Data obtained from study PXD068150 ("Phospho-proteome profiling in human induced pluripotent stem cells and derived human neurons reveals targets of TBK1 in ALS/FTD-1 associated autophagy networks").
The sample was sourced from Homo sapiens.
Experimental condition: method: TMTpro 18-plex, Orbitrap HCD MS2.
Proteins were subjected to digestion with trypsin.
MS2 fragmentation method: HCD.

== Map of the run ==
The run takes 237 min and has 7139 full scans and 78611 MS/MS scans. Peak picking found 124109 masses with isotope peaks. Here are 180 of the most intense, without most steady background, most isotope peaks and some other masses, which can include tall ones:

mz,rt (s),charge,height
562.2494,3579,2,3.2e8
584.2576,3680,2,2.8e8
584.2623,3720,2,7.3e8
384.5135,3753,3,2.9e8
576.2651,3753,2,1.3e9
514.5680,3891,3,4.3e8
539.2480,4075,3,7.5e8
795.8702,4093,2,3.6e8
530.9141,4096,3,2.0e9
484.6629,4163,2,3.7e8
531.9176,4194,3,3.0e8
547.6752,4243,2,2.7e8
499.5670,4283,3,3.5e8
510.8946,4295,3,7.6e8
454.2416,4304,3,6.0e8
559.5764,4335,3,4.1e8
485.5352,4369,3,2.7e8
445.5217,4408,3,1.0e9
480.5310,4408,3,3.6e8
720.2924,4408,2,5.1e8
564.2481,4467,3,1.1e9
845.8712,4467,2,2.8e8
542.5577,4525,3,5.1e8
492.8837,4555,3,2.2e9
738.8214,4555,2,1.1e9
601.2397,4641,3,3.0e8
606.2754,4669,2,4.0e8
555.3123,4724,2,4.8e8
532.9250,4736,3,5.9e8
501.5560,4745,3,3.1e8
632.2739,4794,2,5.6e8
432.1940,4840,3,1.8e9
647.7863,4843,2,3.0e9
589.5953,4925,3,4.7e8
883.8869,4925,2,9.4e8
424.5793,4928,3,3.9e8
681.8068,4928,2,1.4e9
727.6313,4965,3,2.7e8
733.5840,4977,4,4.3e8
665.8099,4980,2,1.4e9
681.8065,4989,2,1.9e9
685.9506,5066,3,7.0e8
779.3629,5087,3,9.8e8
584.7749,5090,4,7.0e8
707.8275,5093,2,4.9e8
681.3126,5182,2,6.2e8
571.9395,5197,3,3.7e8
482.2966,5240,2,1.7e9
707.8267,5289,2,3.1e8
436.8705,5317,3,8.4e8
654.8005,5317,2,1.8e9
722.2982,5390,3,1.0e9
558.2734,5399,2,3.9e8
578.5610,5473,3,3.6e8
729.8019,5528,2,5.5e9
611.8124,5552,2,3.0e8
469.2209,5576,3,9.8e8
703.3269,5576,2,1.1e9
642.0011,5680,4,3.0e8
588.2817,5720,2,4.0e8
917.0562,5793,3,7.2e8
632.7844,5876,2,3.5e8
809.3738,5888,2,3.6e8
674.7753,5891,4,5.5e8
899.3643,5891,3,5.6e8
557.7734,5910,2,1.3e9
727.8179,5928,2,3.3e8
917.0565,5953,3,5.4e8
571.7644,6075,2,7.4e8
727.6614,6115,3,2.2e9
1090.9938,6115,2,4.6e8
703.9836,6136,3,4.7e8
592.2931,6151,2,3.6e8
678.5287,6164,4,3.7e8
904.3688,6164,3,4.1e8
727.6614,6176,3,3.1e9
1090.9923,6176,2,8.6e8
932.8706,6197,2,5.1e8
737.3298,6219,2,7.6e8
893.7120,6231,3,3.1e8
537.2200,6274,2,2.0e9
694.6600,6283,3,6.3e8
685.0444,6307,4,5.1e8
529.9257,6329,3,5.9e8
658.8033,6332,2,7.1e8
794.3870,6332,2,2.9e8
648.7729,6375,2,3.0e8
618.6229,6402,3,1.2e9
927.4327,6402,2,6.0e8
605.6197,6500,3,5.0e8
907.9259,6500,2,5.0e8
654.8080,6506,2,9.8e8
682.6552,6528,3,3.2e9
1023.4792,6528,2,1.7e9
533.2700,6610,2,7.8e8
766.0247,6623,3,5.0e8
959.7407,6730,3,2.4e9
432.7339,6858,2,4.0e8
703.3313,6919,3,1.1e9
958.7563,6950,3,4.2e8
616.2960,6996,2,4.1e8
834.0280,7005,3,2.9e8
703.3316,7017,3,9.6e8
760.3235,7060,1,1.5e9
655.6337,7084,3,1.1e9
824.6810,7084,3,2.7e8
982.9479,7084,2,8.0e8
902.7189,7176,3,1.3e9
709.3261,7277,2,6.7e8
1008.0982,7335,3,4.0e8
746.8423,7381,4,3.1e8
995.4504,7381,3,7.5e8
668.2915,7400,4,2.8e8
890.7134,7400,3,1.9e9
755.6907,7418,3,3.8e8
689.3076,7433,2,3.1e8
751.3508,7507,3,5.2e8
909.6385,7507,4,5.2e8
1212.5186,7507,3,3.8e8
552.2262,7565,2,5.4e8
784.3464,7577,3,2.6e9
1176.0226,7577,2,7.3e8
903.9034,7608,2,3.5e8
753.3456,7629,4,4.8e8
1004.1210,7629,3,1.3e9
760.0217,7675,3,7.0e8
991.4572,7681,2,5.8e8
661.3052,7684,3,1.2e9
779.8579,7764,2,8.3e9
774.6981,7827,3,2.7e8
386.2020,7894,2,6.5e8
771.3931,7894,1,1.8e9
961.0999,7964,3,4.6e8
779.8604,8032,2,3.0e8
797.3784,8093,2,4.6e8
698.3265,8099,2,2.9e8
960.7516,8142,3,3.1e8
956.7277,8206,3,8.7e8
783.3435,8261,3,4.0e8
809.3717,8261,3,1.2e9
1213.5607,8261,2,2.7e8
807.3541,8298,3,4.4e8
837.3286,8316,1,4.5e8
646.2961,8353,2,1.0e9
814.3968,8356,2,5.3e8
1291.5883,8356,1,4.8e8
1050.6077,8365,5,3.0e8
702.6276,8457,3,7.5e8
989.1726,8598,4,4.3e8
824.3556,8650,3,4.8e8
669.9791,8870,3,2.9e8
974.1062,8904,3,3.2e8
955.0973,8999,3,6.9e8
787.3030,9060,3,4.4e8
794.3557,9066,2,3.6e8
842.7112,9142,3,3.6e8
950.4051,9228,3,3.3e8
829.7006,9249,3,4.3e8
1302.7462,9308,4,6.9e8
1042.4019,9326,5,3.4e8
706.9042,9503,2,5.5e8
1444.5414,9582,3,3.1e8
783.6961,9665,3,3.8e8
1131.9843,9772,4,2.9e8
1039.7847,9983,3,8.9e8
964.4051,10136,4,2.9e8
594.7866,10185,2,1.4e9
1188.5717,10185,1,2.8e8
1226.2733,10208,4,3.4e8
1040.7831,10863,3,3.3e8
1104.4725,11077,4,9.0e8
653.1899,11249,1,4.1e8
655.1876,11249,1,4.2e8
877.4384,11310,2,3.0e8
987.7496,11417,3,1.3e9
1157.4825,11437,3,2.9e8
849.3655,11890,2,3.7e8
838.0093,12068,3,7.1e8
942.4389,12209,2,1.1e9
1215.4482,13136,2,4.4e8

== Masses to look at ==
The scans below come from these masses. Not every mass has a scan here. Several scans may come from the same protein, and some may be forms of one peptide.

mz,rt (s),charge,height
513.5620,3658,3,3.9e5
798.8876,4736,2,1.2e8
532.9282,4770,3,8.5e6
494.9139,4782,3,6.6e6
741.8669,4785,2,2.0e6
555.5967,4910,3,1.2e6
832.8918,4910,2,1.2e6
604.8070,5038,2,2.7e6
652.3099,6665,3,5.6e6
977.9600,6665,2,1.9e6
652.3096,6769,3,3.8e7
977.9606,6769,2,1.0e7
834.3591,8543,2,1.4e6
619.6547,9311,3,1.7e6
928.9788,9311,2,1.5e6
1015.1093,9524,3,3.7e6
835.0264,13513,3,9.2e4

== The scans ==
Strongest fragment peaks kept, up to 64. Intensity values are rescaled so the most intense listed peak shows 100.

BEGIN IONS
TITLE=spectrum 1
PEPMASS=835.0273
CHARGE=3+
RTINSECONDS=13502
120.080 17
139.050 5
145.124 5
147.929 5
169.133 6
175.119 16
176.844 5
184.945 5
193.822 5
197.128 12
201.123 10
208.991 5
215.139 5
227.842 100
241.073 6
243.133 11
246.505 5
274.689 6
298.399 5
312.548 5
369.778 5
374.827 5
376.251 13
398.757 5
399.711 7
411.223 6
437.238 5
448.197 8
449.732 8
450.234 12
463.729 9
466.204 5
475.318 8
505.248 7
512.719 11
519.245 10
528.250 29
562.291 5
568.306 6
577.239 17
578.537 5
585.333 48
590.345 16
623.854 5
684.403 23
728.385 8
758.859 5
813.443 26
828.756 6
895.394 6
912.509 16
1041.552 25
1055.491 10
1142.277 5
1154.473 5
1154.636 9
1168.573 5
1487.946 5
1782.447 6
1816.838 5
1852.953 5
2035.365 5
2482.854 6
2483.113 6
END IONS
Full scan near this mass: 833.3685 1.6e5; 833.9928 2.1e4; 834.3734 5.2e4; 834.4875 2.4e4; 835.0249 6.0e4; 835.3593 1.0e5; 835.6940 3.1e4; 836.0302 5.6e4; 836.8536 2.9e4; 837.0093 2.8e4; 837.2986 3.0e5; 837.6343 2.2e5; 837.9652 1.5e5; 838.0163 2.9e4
First choice: (+304.21)-AVDS(+79.97)S(+79.97)S(+79.97)EEIEVEVPVVDR, very likely
From: Soluble lamin-associated protein of 75 kDa (FAM169A, Q9Y6X4)
Identified fragments: 175.12 (y(1)), 376.25 (b(1)), 411.22 (int(PVVD)), 475.32 (b(2)), 568.31 (y(5)-NH3), 585.33 (y(5)), 590.35 (b(3)), 684.40 (y(6)), 813.44 (y(7)), 912.51 (y(8)), 1041.55 (y(9)), 1154.64 (y(10))

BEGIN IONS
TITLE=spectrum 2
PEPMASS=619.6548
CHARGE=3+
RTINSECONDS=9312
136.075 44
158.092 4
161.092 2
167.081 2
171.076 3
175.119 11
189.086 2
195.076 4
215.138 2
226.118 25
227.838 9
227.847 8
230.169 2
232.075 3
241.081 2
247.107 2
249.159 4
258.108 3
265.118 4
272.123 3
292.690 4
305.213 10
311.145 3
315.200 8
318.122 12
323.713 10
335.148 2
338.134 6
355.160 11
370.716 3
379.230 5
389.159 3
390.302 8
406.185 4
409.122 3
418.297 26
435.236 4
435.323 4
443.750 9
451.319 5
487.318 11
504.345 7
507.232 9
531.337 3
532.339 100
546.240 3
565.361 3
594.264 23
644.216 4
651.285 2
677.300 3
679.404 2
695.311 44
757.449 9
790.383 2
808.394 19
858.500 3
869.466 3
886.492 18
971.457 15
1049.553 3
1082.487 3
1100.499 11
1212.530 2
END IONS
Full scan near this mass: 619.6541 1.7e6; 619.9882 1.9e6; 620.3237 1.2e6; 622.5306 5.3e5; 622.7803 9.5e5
First choice: (+304.21)-LNPQEYLTSTAC(+57.02)R, near certain
From: SWI/SNF complex subunit SMARCC1 (SMARCC1, Q92922) (or a close relative)
Identified fragments: 136.08 (imm Y), 158.09 (y(1)-NH3), 161.09 (int(TS-CO)), 171.08 (int(TS-H2O)), 175.12 (y(1)), 189.09 (int(TS)), 215.14 (int(LT)), 226.12 (int(PQ)), 232.08 (int(AC(+57.02))), 258.11 (int(QE)), 305.21 (intact tag), 318.12 (y(2)-NH3), 335.15 (y(2)), 355.16 (int(PQE)), 389.16 (y(3)-NH3), 390.30 (a(1)), 406.19 (y(3)), 418.30 (b(1)), 504.35 (a(2)), 507.23 (y(4)), 532.34 (b(2)), 594.26 (y(5)), 677.30 (y(6)-H2O), 695.31 (y(6)), 757.45 (b(4)), 790.38 (y(7)-H2O), 808.39 (y(7)), 858.50 (a(5)), 869.47 (b(5)-NH3), 886.49 (b(5)), 971.46 (y(8)), 1049.55 (b(6)), 1082.49 (y(9)-H2O), 1100.50 (y(9))

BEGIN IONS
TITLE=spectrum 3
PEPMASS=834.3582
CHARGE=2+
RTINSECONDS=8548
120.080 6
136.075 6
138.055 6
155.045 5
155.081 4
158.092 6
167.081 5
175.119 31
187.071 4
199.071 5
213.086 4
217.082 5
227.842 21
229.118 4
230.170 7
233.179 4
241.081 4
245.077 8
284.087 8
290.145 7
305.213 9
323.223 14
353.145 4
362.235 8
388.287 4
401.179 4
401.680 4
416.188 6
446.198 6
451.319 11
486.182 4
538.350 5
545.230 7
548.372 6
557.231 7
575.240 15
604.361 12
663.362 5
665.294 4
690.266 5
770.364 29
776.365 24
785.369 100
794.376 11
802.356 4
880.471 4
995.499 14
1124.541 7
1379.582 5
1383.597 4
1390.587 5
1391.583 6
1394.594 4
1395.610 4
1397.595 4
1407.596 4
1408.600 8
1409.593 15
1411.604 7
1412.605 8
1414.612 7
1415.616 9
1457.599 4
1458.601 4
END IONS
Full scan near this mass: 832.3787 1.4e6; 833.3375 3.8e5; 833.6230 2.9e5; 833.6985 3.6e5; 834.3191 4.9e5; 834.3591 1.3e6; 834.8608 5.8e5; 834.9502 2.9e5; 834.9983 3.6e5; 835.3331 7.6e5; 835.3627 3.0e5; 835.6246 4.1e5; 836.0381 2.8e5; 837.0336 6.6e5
First choice: (+304.21)-GIEFEDESS(+79.97)DR, likely / (+304.21)-GIEFEDES(+79.97)SDR, long shot
Positional isomers that this scan does not fully resolve.
From: Soluble lamin-associated protein of 75 kDa (FAM169A, Q9Y6X4)
Identified fragments (top candidate): 120.08 (imm F), 158.09 (y(1)-NH3), 175.12 (y(1)), 290.15 (y(2)), 305.21 (intact tag), 362.24 (b(1)), 446.20 (y(4)-H3PO4), 575.24 (y(5)-H3PO4), 604.36 (b(3)), 690.27 (y(6)-H3PO4), 785.37 (precursor-H3PO4^2+), 880.47 (b(5)), 995.50 (b(6)), 1124.54 (b(7)), 1395.61 (b(10)-H3PO4)

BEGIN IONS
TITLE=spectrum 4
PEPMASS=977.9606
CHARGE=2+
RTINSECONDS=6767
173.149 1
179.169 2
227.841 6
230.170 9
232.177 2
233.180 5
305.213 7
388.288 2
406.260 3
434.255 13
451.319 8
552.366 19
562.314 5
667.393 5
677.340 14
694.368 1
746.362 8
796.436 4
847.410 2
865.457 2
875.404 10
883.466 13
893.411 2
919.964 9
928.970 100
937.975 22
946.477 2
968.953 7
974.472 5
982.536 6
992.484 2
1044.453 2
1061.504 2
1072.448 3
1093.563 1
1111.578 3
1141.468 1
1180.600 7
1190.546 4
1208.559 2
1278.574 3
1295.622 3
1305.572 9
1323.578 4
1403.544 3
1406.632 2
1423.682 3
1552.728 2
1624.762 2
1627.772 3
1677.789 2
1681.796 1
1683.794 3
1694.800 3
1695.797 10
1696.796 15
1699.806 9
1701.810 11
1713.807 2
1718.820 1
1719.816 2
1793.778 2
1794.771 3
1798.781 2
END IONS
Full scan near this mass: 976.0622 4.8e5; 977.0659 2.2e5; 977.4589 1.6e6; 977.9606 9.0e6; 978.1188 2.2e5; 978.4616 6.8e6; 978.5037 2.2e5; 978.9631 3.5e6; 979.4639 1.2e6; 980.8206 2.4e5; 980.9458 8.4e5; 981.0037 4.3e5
First choice: (+304.21)-EQDS(+79.97)EVSEDTK(+304.21), near certain
From: SWI/SNF complex subunit SMARCC1 (SMARCC1, Q92922)
Identified fragments: 305.21 (intact tag), 406.26 (a(1)), 434.26 (b(1)), 451.32 (y(1)), 552.37 (y(2)), 562.31 (b(2)), 667.39 (y(3)), 677.34 (b(3)), 746.36 (b(4)-H3PO4), 796.44 (y(4)), 865.46 (y(5)-H2O), 875.40 (b(5)-H3PO4), 883.47 (y(5)), 928.97 (precursor-H3PO4^2+), 968.95 (precursor-H2O^2+), 974.47 (b(6)-H3PO4), 982.54 (y(6)), 1044.45 (a(6)), 1061.50 (b(7)-H3PO4), 1072.45 (b(6)), 1093.56 (y(7)-H2O), 1111.58 (y(7)), 1141.47 (b(7)-H2O), 1180.60 (y(8)-H3PO4), 1190.55 (b(8)-H3PO4), 1278.57 (y(8)), 1295.62 (y(9)-H3PO4), 1305.57 (b(9)-H3PO4), 1403.54 (b(9)), 1406.63 (b(10)-H3PO4), 1423.68 (y(10)-H3PO4)

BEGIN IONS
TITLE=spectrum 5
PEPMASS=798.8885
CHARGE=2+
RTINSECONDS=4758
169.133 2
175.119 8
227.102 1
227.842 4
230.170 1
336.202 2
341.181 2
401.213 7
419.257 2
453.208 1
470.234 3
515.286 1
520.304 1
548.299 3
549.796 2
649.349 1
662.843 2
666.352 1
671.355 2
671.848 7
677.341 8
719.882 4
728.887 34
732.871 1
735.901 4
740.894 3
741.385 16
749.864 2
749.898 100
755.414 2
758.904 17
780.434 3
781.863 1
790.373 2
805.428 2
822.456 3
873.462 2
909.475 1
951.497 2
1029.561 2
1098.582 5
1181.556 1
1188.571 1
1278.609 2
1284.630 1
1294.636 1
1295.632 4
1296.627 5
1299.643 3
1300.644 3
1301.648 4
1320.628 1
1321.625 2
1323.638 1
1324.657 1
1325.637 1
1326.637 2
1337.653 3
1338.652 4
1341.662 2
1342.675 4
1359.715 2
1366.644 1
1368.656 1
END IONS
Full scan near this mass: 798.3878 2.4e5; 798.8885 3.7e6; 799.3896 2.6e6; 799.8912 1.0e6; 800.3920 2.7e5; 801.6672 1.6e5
First choice: (+304.21)-NEEPVRS(+79.97)PER, near certain
From: SWI/SNF complex subunit SMARCC1 (SMARCC1, Q92922)
Identified fragments: 175.12 (y(1)), 227.10 (int(EP)), 401.21 (y(3)), 419.26 (b(1)), 470.23 (y(4)-H3PO4), 515.29 (b(6)^2+), 520.30 (a(2)), 548.30 (b(2)), 549.80 (b(7)-H3PO4^2+), 649.35 (a(3)), 662.84 (b(9)-H3PO4^2+), 677.34 (b(3)), 749.90 (precursor-H3PO4^2+), 790.37 (precursor-NH3^2+), 822.46 (y(7)-H3PO4), 873.46 (b(5)), 951.50 (y(8)-H3PO4), 1029.56 (b(6)), 1098.58 (b(7)-H3PO4)

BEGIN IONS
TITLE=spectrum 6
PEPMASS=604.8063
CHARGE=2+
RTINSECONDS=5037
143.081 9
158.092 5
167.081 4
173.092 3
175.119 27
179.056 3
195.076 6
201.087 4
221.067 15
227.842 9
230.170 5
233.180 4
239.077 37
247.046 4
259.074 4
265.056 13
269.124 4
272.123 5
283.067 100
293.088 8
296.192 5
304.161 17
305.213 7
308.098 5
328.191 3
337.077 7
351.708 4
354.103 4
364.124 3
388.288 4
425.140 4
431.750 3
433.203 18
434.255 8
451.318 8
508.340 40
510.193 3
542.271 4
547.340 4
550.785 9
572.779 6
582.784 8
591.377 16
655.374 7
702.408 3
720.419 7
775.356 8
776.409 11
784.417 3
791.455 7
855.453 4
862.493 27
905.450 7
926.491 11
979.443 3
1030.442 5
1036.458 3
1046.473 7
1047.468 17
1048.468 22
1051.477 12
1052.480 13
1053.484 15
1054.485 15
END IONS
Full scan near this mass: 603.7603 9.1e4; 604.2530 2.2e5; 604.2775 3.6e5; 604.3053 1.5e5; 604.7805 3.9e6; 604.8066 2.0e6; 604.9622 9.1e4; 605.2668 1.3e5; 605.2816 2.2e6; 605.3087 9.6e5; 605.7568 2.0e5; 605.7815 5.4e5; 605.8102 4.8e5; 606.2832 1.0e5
First choice: (+304.21)-ELNDEER, near certain
From: Ubiquitin conjugation factor E4 A (UBE4A, Q14139)
Identified fragments: 158.09 (y(1)-NH3), 175.12 (y(1)), 304.16 (y(2)), 305.21 (intact tag), 433.20 (y(3)), 434.26 (b(1)), 547.34 (b(2)), 775.36 (y(6)), 776.41 (b(4)), 905.45 (b(5))

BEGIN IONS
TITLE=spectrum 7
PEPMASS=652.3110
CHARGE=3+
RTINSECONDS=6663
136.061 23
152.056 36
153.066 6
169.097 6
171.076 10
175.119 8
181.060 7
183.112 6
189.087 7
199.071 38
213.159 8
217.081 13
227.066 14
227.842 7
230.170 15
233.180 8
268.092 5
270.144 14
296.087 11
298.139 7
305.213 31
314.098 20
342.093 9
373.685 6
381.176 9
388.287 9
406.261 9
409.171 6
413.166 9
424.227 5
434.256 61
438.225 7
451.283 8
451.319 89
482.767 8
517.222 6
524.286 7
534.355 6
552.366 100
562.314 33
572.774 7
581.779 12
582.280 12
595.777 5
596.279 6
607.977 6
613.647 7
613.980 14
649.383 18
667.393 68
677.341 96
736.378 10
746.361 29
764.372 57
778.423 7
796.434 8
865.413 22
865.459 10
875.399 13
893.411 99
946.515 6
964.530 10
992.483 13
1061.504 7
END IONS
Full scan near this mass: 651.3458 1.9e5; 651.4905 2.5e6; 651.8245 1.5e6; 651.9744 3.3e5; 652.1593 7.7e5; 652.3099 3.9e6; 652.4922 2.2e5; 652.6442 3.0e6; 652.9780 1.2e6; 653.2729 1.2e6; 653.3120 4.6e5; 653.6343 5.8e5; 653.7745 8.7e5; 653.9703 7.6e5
Same neutral mass as scan 4, in a different charge state, but 2 min earlier. A modification may sit on another residue here, which would move the fragments between the two sites. Shared peaks include scan 4's b(1), b(2), b(3), y(1), y(2), y(3) and y(4).
First choice: (+304.21)-EQDSEVS(+79.97)EDTK(+304.21), near certain
From: SWI/SNF complex subunit SMARCC1 (SMARCC1, Q92922)
Identified fragments: 189.09 (int(SE-CO)), 199.07 (int(SE-H2O)), 217.08 (int(SE)), 305.21 (intact tag), 406.26 (a(1)), 434.26 (b(1)), 451.32 (y(1)), 482.77 (y(6)-H3PO4^2+), 534.36 (y(2)-H2O), 552.37 (y(2)), 562.31 (b(2)), 596.28 (y(7)^2+), 649.38 (y(3)-H2O), 667.39 (y(3)), 677.34 (b(3)), 736.38 (a(4)), 746.36 (b(4)-H2O), 764.37 (b(4)), 778.42 (y(4)-H2O), 796.43 (y(4)), 865.46 (y(5)-H3PO4), 875.40 (b(5)-H2O), 893.41 (b(5)), 964.53 (y(6)-H3PO4), 992.48 (b(6)), 1061.50 (b(7)-H3PO4)

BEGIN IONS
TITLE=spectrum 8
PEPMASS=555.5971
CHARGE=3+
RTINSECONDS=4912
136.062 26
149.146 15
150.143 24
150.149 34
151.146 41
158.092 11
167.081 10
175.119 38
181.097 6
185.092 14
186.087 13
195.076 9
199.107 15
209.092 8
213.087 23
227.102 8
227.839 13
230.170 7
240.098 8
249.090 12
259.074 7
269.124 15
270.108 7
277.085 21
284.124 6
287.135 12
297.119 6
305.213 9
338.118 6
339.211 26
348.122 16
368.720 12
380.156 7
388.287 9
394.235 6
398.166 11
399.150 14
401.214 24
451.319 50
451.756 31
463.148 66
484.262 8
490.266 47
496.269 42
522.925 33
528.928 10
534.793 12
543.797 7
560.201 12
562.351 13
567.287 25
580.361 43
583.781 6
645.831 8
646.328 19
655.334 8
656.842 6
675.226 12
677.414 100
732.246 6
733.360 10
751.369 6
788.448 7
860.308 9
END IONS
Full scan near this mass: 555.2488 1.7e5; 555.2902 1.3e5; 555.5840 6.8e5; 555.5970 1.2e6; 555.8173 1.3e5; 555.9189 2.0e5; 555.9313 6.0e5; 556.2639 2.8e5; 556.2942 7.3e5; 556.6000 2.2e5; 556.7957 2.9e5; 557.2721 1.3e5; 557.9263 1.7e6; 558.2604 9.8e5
First choice: M(+15.99)EADPDGQQPEK(+304.21), near certain
From: SWI/SNF complex subunit SMARCC1 (SMARCC1, Q92922)
Identified fragments: 213.09 (b(2)-CH4SO), 249.09 (a(2)), 259.07 (b(2)-H2O), 270.11 (int(PDG)), 277.09 (b(2)), 284.12 (b(3)-CH4SO), 305.21 (intact tag), 339.21 (y(3)^2+), 348.12 (b(3)), 394.24 (y(4)-H2O^2+), 398.17 (int(PDGQ)), 399.15 (b(4)-CH4SO), 451.32 (y(1)), 463.15 (b(4)), 560.20 (b(5)), 562.35 (y(2)-H2O), 580.36 (y(2)), 675.23 (b(6)), 677.41 (y(3)), 732.25 (b(7)), 788.45 (y(4)-NH3), 860.31 (b(8))

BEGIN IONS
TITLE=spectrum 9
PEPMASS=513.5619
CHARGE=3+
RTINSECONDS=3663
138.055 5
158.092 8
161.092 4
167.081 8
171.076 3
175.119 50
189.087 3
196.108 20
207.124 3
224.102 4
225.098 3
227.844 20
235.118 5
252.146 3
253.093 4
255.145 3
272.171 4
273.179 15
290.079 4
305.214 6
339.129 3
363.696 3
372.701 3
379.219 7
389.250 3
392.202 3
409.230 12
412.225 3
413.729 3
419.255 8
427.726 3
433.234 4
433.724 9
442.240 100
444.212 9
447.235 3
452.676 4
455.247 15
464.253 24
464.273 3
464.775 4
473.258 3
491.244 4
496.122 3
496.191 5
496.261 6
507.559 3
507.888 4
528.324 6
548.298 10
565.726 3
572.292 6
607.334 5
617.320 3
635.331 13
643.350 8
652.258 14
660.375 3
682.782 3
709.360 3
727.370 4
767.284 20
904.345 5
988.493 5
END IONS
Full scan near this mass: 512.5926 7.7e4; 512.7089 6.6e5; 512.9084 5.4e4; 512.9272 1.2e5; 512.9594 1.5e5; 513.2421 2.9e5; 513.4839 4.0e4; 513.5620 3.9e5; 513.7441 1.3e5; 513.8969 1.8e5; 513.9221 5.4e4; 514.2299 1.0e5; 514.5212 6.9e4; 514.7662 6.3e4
First choice: (+304.21)-NESHDY(+79.97)PHR, near certain
From: Tyrosine-protein phosphatase non-receptor type 2 (PTPN2, P17706)
Identified fragments: 158.09 (y(1)-NH3), 175.12 (y(1)), 305.21 (intact tag), 392.20 (y(3)-NH3), 409.23 (y(3)), 419.26 (b(1)), 444.21 (b(5)^2+), 452.68 (y(6)^2+), 496.12 (int(HDY(+79.97))), 496.19 (y(7)^2+), 507.56 (precursor-H2O^3+), 507.89 (precursor-NH3^3+), 548.30 (b(2)), 565.73 (b(6)^2+), 607.33 (a(3)), 617.32 (b(3)-H2O), 635.33 (b(3)), 652.26 (y(4)), 682.78 (b(8)^2+), 767.28 (y(5)), 904.35 (y(6))

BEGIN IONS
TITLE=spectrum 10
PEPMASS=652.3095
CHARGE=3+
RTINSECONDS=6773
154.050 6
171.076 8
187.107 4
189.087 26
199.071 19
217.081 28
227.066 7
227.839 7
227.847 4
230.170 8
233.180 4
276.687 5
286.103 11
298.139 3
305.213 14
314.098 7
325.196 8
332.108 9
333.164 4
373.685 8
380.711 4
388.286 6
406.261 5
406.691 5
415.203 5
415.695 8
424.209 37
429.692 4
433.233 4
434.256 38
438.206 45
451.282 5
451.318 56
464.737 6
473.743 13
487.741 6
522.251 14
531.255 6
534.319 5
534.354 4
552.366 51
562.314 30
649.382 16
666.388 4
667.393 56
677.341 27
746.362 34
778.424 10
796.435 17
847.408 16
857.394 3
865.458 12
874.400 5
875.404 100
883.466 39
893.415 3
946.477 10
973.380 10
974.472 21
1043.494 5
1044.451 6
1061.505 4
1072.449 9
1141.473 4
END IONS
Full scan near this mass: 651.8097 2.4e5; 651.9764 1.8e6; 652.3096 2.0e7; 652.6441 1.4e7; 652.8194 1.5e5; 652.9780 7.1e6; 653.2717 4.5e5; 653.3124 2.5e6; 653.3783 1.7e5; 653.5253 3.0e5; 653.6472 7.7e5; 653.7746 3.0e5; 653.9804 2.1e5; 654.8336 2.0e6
Same neutral mass as scan 4, at another charge and at about the same time. Shared peaks include scan 4's b(2), b(3), b(6), y(1), y(2), y(3), y(4) and y(5).
First choice: (+304.21)-EQDS(+79.97)EVSEDTK(+304.21), near certain
From: SWI/SNF complex subunit SMARCC1 (SMARCC1, Q92922)
Identified fragments: 187.11 (int(VS)), 189.09 (int(SE-CO)), 199.07 (int(SE-H2O)), 217.08 (int(SE)), 276.69 (y(2)^2+), 305.21 (intact tag), 314.10 (int(SED-H2O)), 325.20 (y(3)-H2O^2+), 332.11 (int(SED)), 406.26 (a(1)), 433.23 (y(5)-H2O^2+), 434.26 (b(1)), 451.32 (y(1)), 534.32 (a(2)), 534.35 (y(2)-H2O), 552.37 (y(2)), 562.31 (b(2)), 649.38 (y(3)-H2O), 667.39 (y(3)), 677.34 (b(3)), 746.36 (b(4)-H3PO4), 778.42 (y(4)-H2O), 796.44 (y(4)), 865.46 (y(5)-H2O), 875.40 (b(5)-H3PO4), 883.47 (y(5)), 973.38 (b(5)), 974.47 (b(6)-H3PO4), 1044.45 (a(6)), 1061.51 (b(7)-H3PO4), 1072.45 (b(6)), 1141.47 (b(7)-H2O)

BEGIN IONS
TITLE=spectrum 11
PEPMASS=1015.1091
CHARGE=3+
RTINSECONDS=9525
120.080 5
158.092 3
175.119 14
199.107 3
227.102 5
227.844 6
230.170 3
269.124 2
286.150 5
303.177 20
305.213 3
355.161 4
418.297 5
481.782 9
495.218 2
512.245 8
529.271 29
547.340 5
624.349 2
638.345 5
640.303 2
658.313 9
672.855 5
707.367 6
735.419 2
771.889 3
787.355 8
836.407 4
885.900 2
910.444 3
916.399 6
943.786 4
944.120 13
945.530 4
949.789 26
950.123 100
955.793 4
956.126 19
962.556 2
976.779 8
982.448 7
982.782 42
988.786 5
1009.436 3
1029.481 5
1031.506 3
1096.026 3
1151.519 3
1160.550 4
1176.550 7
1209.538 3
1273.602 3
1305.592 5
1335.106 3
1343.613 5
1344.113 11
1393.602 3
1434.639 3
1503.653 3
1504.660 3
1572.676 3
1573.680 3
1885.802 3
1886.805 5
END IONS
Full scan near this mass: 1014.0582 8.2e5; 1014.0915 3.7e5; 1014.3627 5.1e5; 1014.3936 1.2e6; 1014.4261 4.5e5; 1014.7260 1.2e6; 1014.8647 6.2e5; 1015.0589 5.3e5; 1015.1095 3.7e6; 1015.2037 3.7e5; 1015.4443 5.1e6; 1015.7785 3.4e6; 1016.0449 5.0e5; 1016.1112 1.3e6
First choice: (+304.21)-LESTARPSES(+79.97)S(+79.97)EEFLEEEPEQR, very likely / (+304.21)-LESTARPS(+79.97)ESS(+79.97)EEFLEEEPEQR, long shot
Positional isomers that this scan does not fully resolve.
From: Soluble lamin-associated protein of 75 kDa (FAM169A, Q9Y6X4)
Identified fragments (top candidate): 120.08 (imm F), 158.09 (y(1)-NH3), 175.12 (y(1)), 286.15 (y(2)-NH3), 303.18 (y(2)), 305.21 (intact tag), 355.16 (int(PEQ)), 418.30 (b(1)), 481.78 (b(6)^2+), 512.25 (y(4)-NH3), 529.27 (y(4)), 547.34 (b(2)), 638.35 (b(9)^2+), 640.30 (y(5)-H2O), 658.31 (y(5)), 672.86 (b(10)-H3PO4^2+), 735.42 (b(4)), 787.36 (y(6)), 916.40 (y(7)), 945.53 (b(6)-NH3), 962.56 (b(6)), 982.45 (precursor-H3PO4^3+), 1009.44 (precursor-NH3^3+), 1029.48 (y(8)), 1176.55 (y(9)), 1305.59 (y(10)), 1434.64 (y(11)), 1503.65 (y(12)-H3PO4), 1504.66 (y(12)-H3PO4 isotope)

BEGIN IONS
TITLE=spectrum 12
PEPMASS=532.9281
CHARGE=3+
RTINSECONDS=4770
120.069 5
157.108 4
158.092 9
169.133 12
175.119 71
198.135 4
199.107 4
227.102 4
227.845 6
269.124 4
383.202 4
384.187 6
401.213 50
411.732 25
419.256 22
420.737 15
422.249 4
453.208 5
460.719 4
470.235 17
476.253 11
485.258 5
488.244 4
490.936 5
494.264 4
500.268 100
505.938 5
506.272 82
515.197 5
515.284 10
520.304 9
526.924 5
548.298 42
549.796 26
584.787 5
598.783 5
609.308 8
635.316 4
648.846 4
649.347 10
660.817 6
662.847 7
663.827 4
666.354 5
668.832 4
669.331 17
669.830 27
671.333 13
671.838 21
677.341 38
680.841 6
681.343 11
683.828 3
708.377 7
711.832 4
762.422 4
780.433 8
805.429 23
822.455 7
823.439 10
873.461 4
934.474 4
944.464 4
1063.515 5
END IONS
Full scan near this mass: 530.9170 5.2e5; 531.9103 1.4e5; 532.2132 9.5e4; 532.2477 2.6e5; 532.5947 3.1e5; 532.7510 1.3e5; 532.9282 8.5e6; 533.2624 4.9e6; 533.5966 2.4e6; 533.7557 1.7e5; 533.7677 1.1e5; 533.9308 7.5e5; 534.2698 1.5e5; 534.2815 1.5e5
The same neutral mass as scan 5, at another charge and at about the same time. Recurring here: that scan's b(1), b(2), b(3), b(5), b(6)^2+, y(1) and y(3).
First choice: (+304.21)-NEEPVRS(+79.97)PER, near certain
From: SWI/SNF complex subunit SMARCC1 (SMARCC1, Q92922)
Identified fragments: 157.11 (y(1)-H2O), 158.09 (y(1)-NH3), 175.12 (y(1)), 199.11 (int(EP-CO)), 227.10 (int(EP)), 383.20 (y(3)-H2O), 384.19 (y(3)-NH3), 401.21 (y(3)), 411.73 (y(7)-H3PO4^2+), 419.26 (b(1)), 460.72 (y(7)^2+), 470.24 (y(4)-H3PO4), 476.25 (y(8)-H3PO4^2+), 500.27 (precursor-H3PO4^3+), 515.28 (b(6)^2+), 520.30 (a(2)), 526.92 (precursor-H2O^3+), 548.30 (b(2)), 549.80 (b(7)-H3PO4^2+), 598.78 (b(7)^2+), 649.35 (a(3)), 662.85 (b(9)-H3PO4^2+), 677.34 (b(3)), 711.83 (b(9)^2+), 822.46 (y(7)-H3PO4), 873.46 (b(5))

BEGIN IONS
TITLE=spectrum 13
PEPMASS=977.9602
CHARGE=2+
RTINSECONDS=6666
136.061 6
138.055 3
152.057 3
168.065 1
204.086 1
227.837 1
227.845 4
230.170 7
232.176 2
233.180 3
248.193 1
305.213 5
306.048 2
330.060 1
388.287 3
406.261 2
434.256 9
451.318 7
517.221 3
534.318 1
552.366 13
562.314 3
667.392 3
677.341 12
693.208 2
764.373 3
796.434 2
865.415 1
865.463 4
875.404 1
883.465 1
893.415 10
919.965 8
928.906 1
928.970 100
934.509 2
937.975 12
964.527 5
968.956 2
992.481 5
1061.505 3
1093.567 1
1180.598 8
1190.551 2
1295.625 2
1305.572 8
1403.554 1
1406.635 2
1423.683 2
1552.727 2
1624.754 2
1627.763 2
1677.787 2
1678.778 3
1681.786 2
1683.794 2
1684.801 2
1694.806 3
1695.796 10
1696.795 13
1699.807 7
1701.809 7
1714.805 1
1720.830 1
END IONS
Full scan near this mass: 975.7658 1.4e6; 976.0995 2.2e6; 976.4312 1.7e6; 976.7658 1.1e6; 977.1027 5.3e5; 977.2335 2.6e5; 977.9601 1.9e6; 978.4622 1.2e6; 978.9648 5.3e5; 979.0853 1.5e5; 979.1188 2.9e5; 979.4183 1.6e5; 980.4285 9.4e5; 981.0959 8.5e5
The same precursor as scan 4, but 2 min earlier. A modification may sit on another residue here, which would move the fragments between the two sites. Recurring here: that scan's b(1), b(2), b(3), b(9), y(1), y(2), y(3) and y(4).
First choice: (+304.21)-EQDSEVS(+79.97)EDTK(+304.21), near certain
From: SWI/SNF complex subunit SMARCC1 (SMARCC1, Q92922)
Identified fragments: 305.21 (intact tag), 406.26 (a(1)), 434.26 (b(1)), 451.32 (y(1)), 534.32 (a(2)), 552.37 (y(2)), 562.31 (b(2)), 667.39 (y(3)), 677.34 (b(3)), 764.37 (b(4)), 796.43 (y(4)), 865.42 (a(5)), 865.46 (y(5)-H3PO4), 875.40 (b(5)-H2O), 893.42 (b(5)), 928.97 (precursor-H3PO4^2+), 964.53 (y(6)-H3PO4), 968.96 (precursor-H2O^2+), 992.48 (b(6)), 1061.51 (b(7)-H3PO4), 1093.57 (y(7)-H3PO4), 1180.60 (y(8)-H3PO4), 1190.55 (b(8)-H3PO4), 1295.63 (y(9)-H3PO4), 1305.57 (b(9)-H3PO4), 1403.55 (b(9)), 1423.68 (y(10)-H3PO4)

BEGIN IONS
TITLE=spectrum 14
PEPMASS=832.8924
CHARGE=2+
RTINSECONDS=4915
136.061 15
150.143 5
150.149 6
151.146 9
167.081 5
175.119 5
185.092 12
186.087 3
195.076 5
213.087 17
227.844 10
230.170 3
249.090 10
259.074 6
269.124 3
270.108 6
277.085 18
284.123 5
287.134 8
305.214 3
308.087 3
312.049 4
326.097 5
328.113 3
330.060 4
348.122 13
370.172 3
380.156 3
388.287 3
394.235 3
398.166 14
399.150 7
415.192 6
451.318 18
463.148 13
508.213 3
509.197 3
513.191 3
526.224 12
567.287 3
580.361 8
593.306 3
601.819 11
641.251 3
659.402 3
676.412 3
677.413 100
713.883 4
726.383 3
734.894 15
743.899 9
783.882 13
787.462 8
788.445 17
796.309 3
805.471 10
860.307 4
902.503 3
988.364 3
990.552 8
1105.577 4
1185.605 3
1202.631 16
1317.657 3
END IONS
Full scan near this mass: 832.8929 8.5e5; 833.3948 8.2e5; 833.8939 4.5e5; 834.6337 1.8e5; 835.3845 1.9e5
Same neutral mass as scan 8, at another charge and at about the same time. The peaks in common include that scan's b(2), b(3), b(4), b(8), y(1), y(2) and y(3).
First choice: M(+15.99)EADPDGQQPEK(+304.21), near certain
From: SWI/SNF complex subunit SMARCC1 (SMARCC1, Q92922)
Identified fragments: 186.09 (int(GQ)), 213.09 (b(2)-CH4SO), 249.09 (a(2)), 259.07 (b(2)-H2O), 270.11 (int(PDG)), 277.09 (b(2)), 284.12 (b(3)-CH4SO), 305.21 (intact tag), 328.11 (int(DPD)), 348.12 (b(3)), 398.17 (int(PDGQ)), 399.15 (b(4)-CH4SO), 451.32 (y(1)), 463.15 (b(4)), 526.22 (int(PDGQQ)), 580.36 (y(2)), 593.31 (y(8)-NH3^2+), 601.82 (y(8)^2+), 659.40 (y(3)-H2O), 677.41 (y(3)), 787.46 (y(4)-H2O), 788.45 (y(4)-NH3), 796.31 (b(8)-CH4SO), 805.47 (y(4)), 860.31 (b(8)), 988.36 (b(9)), 990.55 (y(6)), 1105.58 (y(7)), 1185.61 (y(8)-NH3), 1202.63 (y(8)), 1317.66 (y(9))

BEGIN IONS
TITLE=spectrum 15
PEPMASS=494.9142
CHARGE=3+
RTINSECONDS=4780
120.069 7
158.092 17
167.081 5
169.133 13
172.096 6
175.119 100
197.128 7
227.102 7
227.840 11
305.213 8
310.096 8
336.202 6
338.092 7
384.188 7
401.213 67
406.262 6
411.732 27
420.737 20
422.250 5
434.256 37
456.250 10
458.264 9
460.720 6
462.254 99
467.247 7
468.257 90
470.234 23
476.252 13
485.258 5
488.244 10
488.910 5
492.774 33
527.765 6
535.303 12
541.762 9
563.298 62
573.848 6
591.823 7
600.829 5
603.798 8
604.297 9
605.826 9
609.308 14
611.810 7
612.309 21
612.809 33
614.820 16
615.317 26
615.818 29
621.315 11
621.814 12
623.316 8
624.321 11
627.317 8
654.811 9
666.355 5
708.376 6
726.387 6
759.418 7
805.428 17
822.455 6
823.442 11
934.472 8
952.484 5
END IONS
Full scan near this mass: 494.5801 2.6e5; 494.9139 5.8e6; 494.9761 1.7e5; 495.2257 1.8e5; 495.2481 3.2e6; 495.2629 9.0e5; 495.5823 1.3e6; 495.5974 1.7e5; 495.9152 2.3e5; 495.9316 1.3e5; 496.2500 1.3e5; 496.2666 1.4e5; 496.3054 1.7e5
Against scan 5, this peptide measures about 114.04 Da lighter. Shared peaks include that scan's y(1) and y(3). Moved by the same mass, divided by the ion's charge: that scan's b(2) to 434.26 (b(1) here), b(3) to 563.30 (b(2) here), b(5) to 759.42 (b(4) here), b(6)^2+ to 458.26 (b(5)^2+ here).
First choice: (+304.21)-EEPVRS(+79.97)PER, near certain
From: SWI/SNF complex subunit SMARCC1 (SMARCC1, Q92922)
Identified fragments: 158.09 (y(1)-NH3), 169.13 (int(PV-CO)), 175.12 (y(1)), 197.13 (int(PV)), 227.10 (int(EP)), 305.21 (intact tag), 384.19 (y(3)-NH3), 401.21 (y(3)), 406.26 (a(1)), 411.73 (y(7)-H3PO4^2+), 434.26 (b(1)), 458.26 (b(5)^2+), 460.72 (y(7)^2+), 462.25 (precursor-H3PO4^3+), 470.23 (y(4)-H3PO4), 476.25 (y(8)-H3PO4^2+), 488.91 (precursor-H2O^3+), 492.77 (b(6)-H3PO4^2+), 535.30 (a(2)), 541.76 (b(6)^2+), 563.30 (b(2)), 605.83 (b(8)-H3PO4^2+), 654.81 (b(8)^2+), 759.42 (b(4)), 822.46 (y(7)-H3PO4)

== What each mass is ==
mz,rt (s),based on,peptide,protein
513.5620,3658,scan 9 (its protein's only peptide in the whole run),(+304.21)-NESHDY(+79.97)PHR,PTPN2 (rests on one peptide)
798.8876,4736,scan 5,(+304.21)-NEEPVRS(+79.97)PER,SMARCC1
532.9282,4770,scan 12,(+304.21)-NEEPVRS(+79.97)PER,SMARCC1
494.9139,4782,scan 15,(+304.21)-EEPVRS(+79.97)PER,SMARCC1
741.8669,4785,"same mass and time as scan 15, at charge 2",(+304.21)-EEPVRS(+79.97)PER,SMARCC1
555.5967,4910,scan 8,M(+15.99)EADPDGQQPEK(+304.21),SMARCC1
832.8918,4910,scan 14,M(+15.99)EADPDGQQPEK(+304.21),SMARCC1
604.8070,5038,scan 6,(+304.21)-ELNDEER,UBE4A
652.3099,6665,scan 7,(+304.21)-EQDSEVS(+79.97)EDTK(+304.21),SMARCC1
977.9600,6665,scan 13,(+304.21)-EQDSEVS(+79.97)EDTK(+304.21),SMARCC1
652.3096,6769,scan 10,(+304.21)-EQDS(+79.97)EVSEDTK(+304.21),SMARCC1
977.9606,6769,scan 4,(+304.21)-EQDS(+79.97)EVSEDTK(+304.21),SMARCC1
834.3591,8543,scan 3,(+304.21)-GIEFEDESS(+79.97)DR (site uncertain),FAM169A
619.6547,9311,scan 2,(+304.21)-LNPQEYLTSTAC(+57.02)R,SMARCC1 (or a close relative)
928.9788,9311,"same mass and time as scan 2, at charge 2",(+304.21)-LNPQEYLTSTAC(+57.02)R,SMARCC1 (or a close relative)
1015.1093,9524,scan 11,(+304.21)-LESTARPSES(+79.97)S(+79.97)EEFLEEEPEQR (site uncertain),FAM169A
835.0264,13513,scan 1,(+304.21)-AVDS(+79.97)S(+79.97)S(+79.97)EEIEVEVPVVDR,FAM169A

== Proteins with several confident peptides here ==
- Scans 1, 3 and 11: 3 peptides of Soluble lamin-associated protein of 75 kDa (FAM169A, Q9Y6X4). These scans cover residues 369-401 and 632-649 of its 670 residues.
- Scans 2, 4, 5, 7, 8, 10, 12, 13, 14 and 15: 5 peptides of SWI/SNF complex subunit SMARCC1 (SMARCC1, Q92922). These scans cover residues 304-313, 500-512, 781-792 and 819-829 of its 1105 residues. 1 of the peptides could also come from a close relative.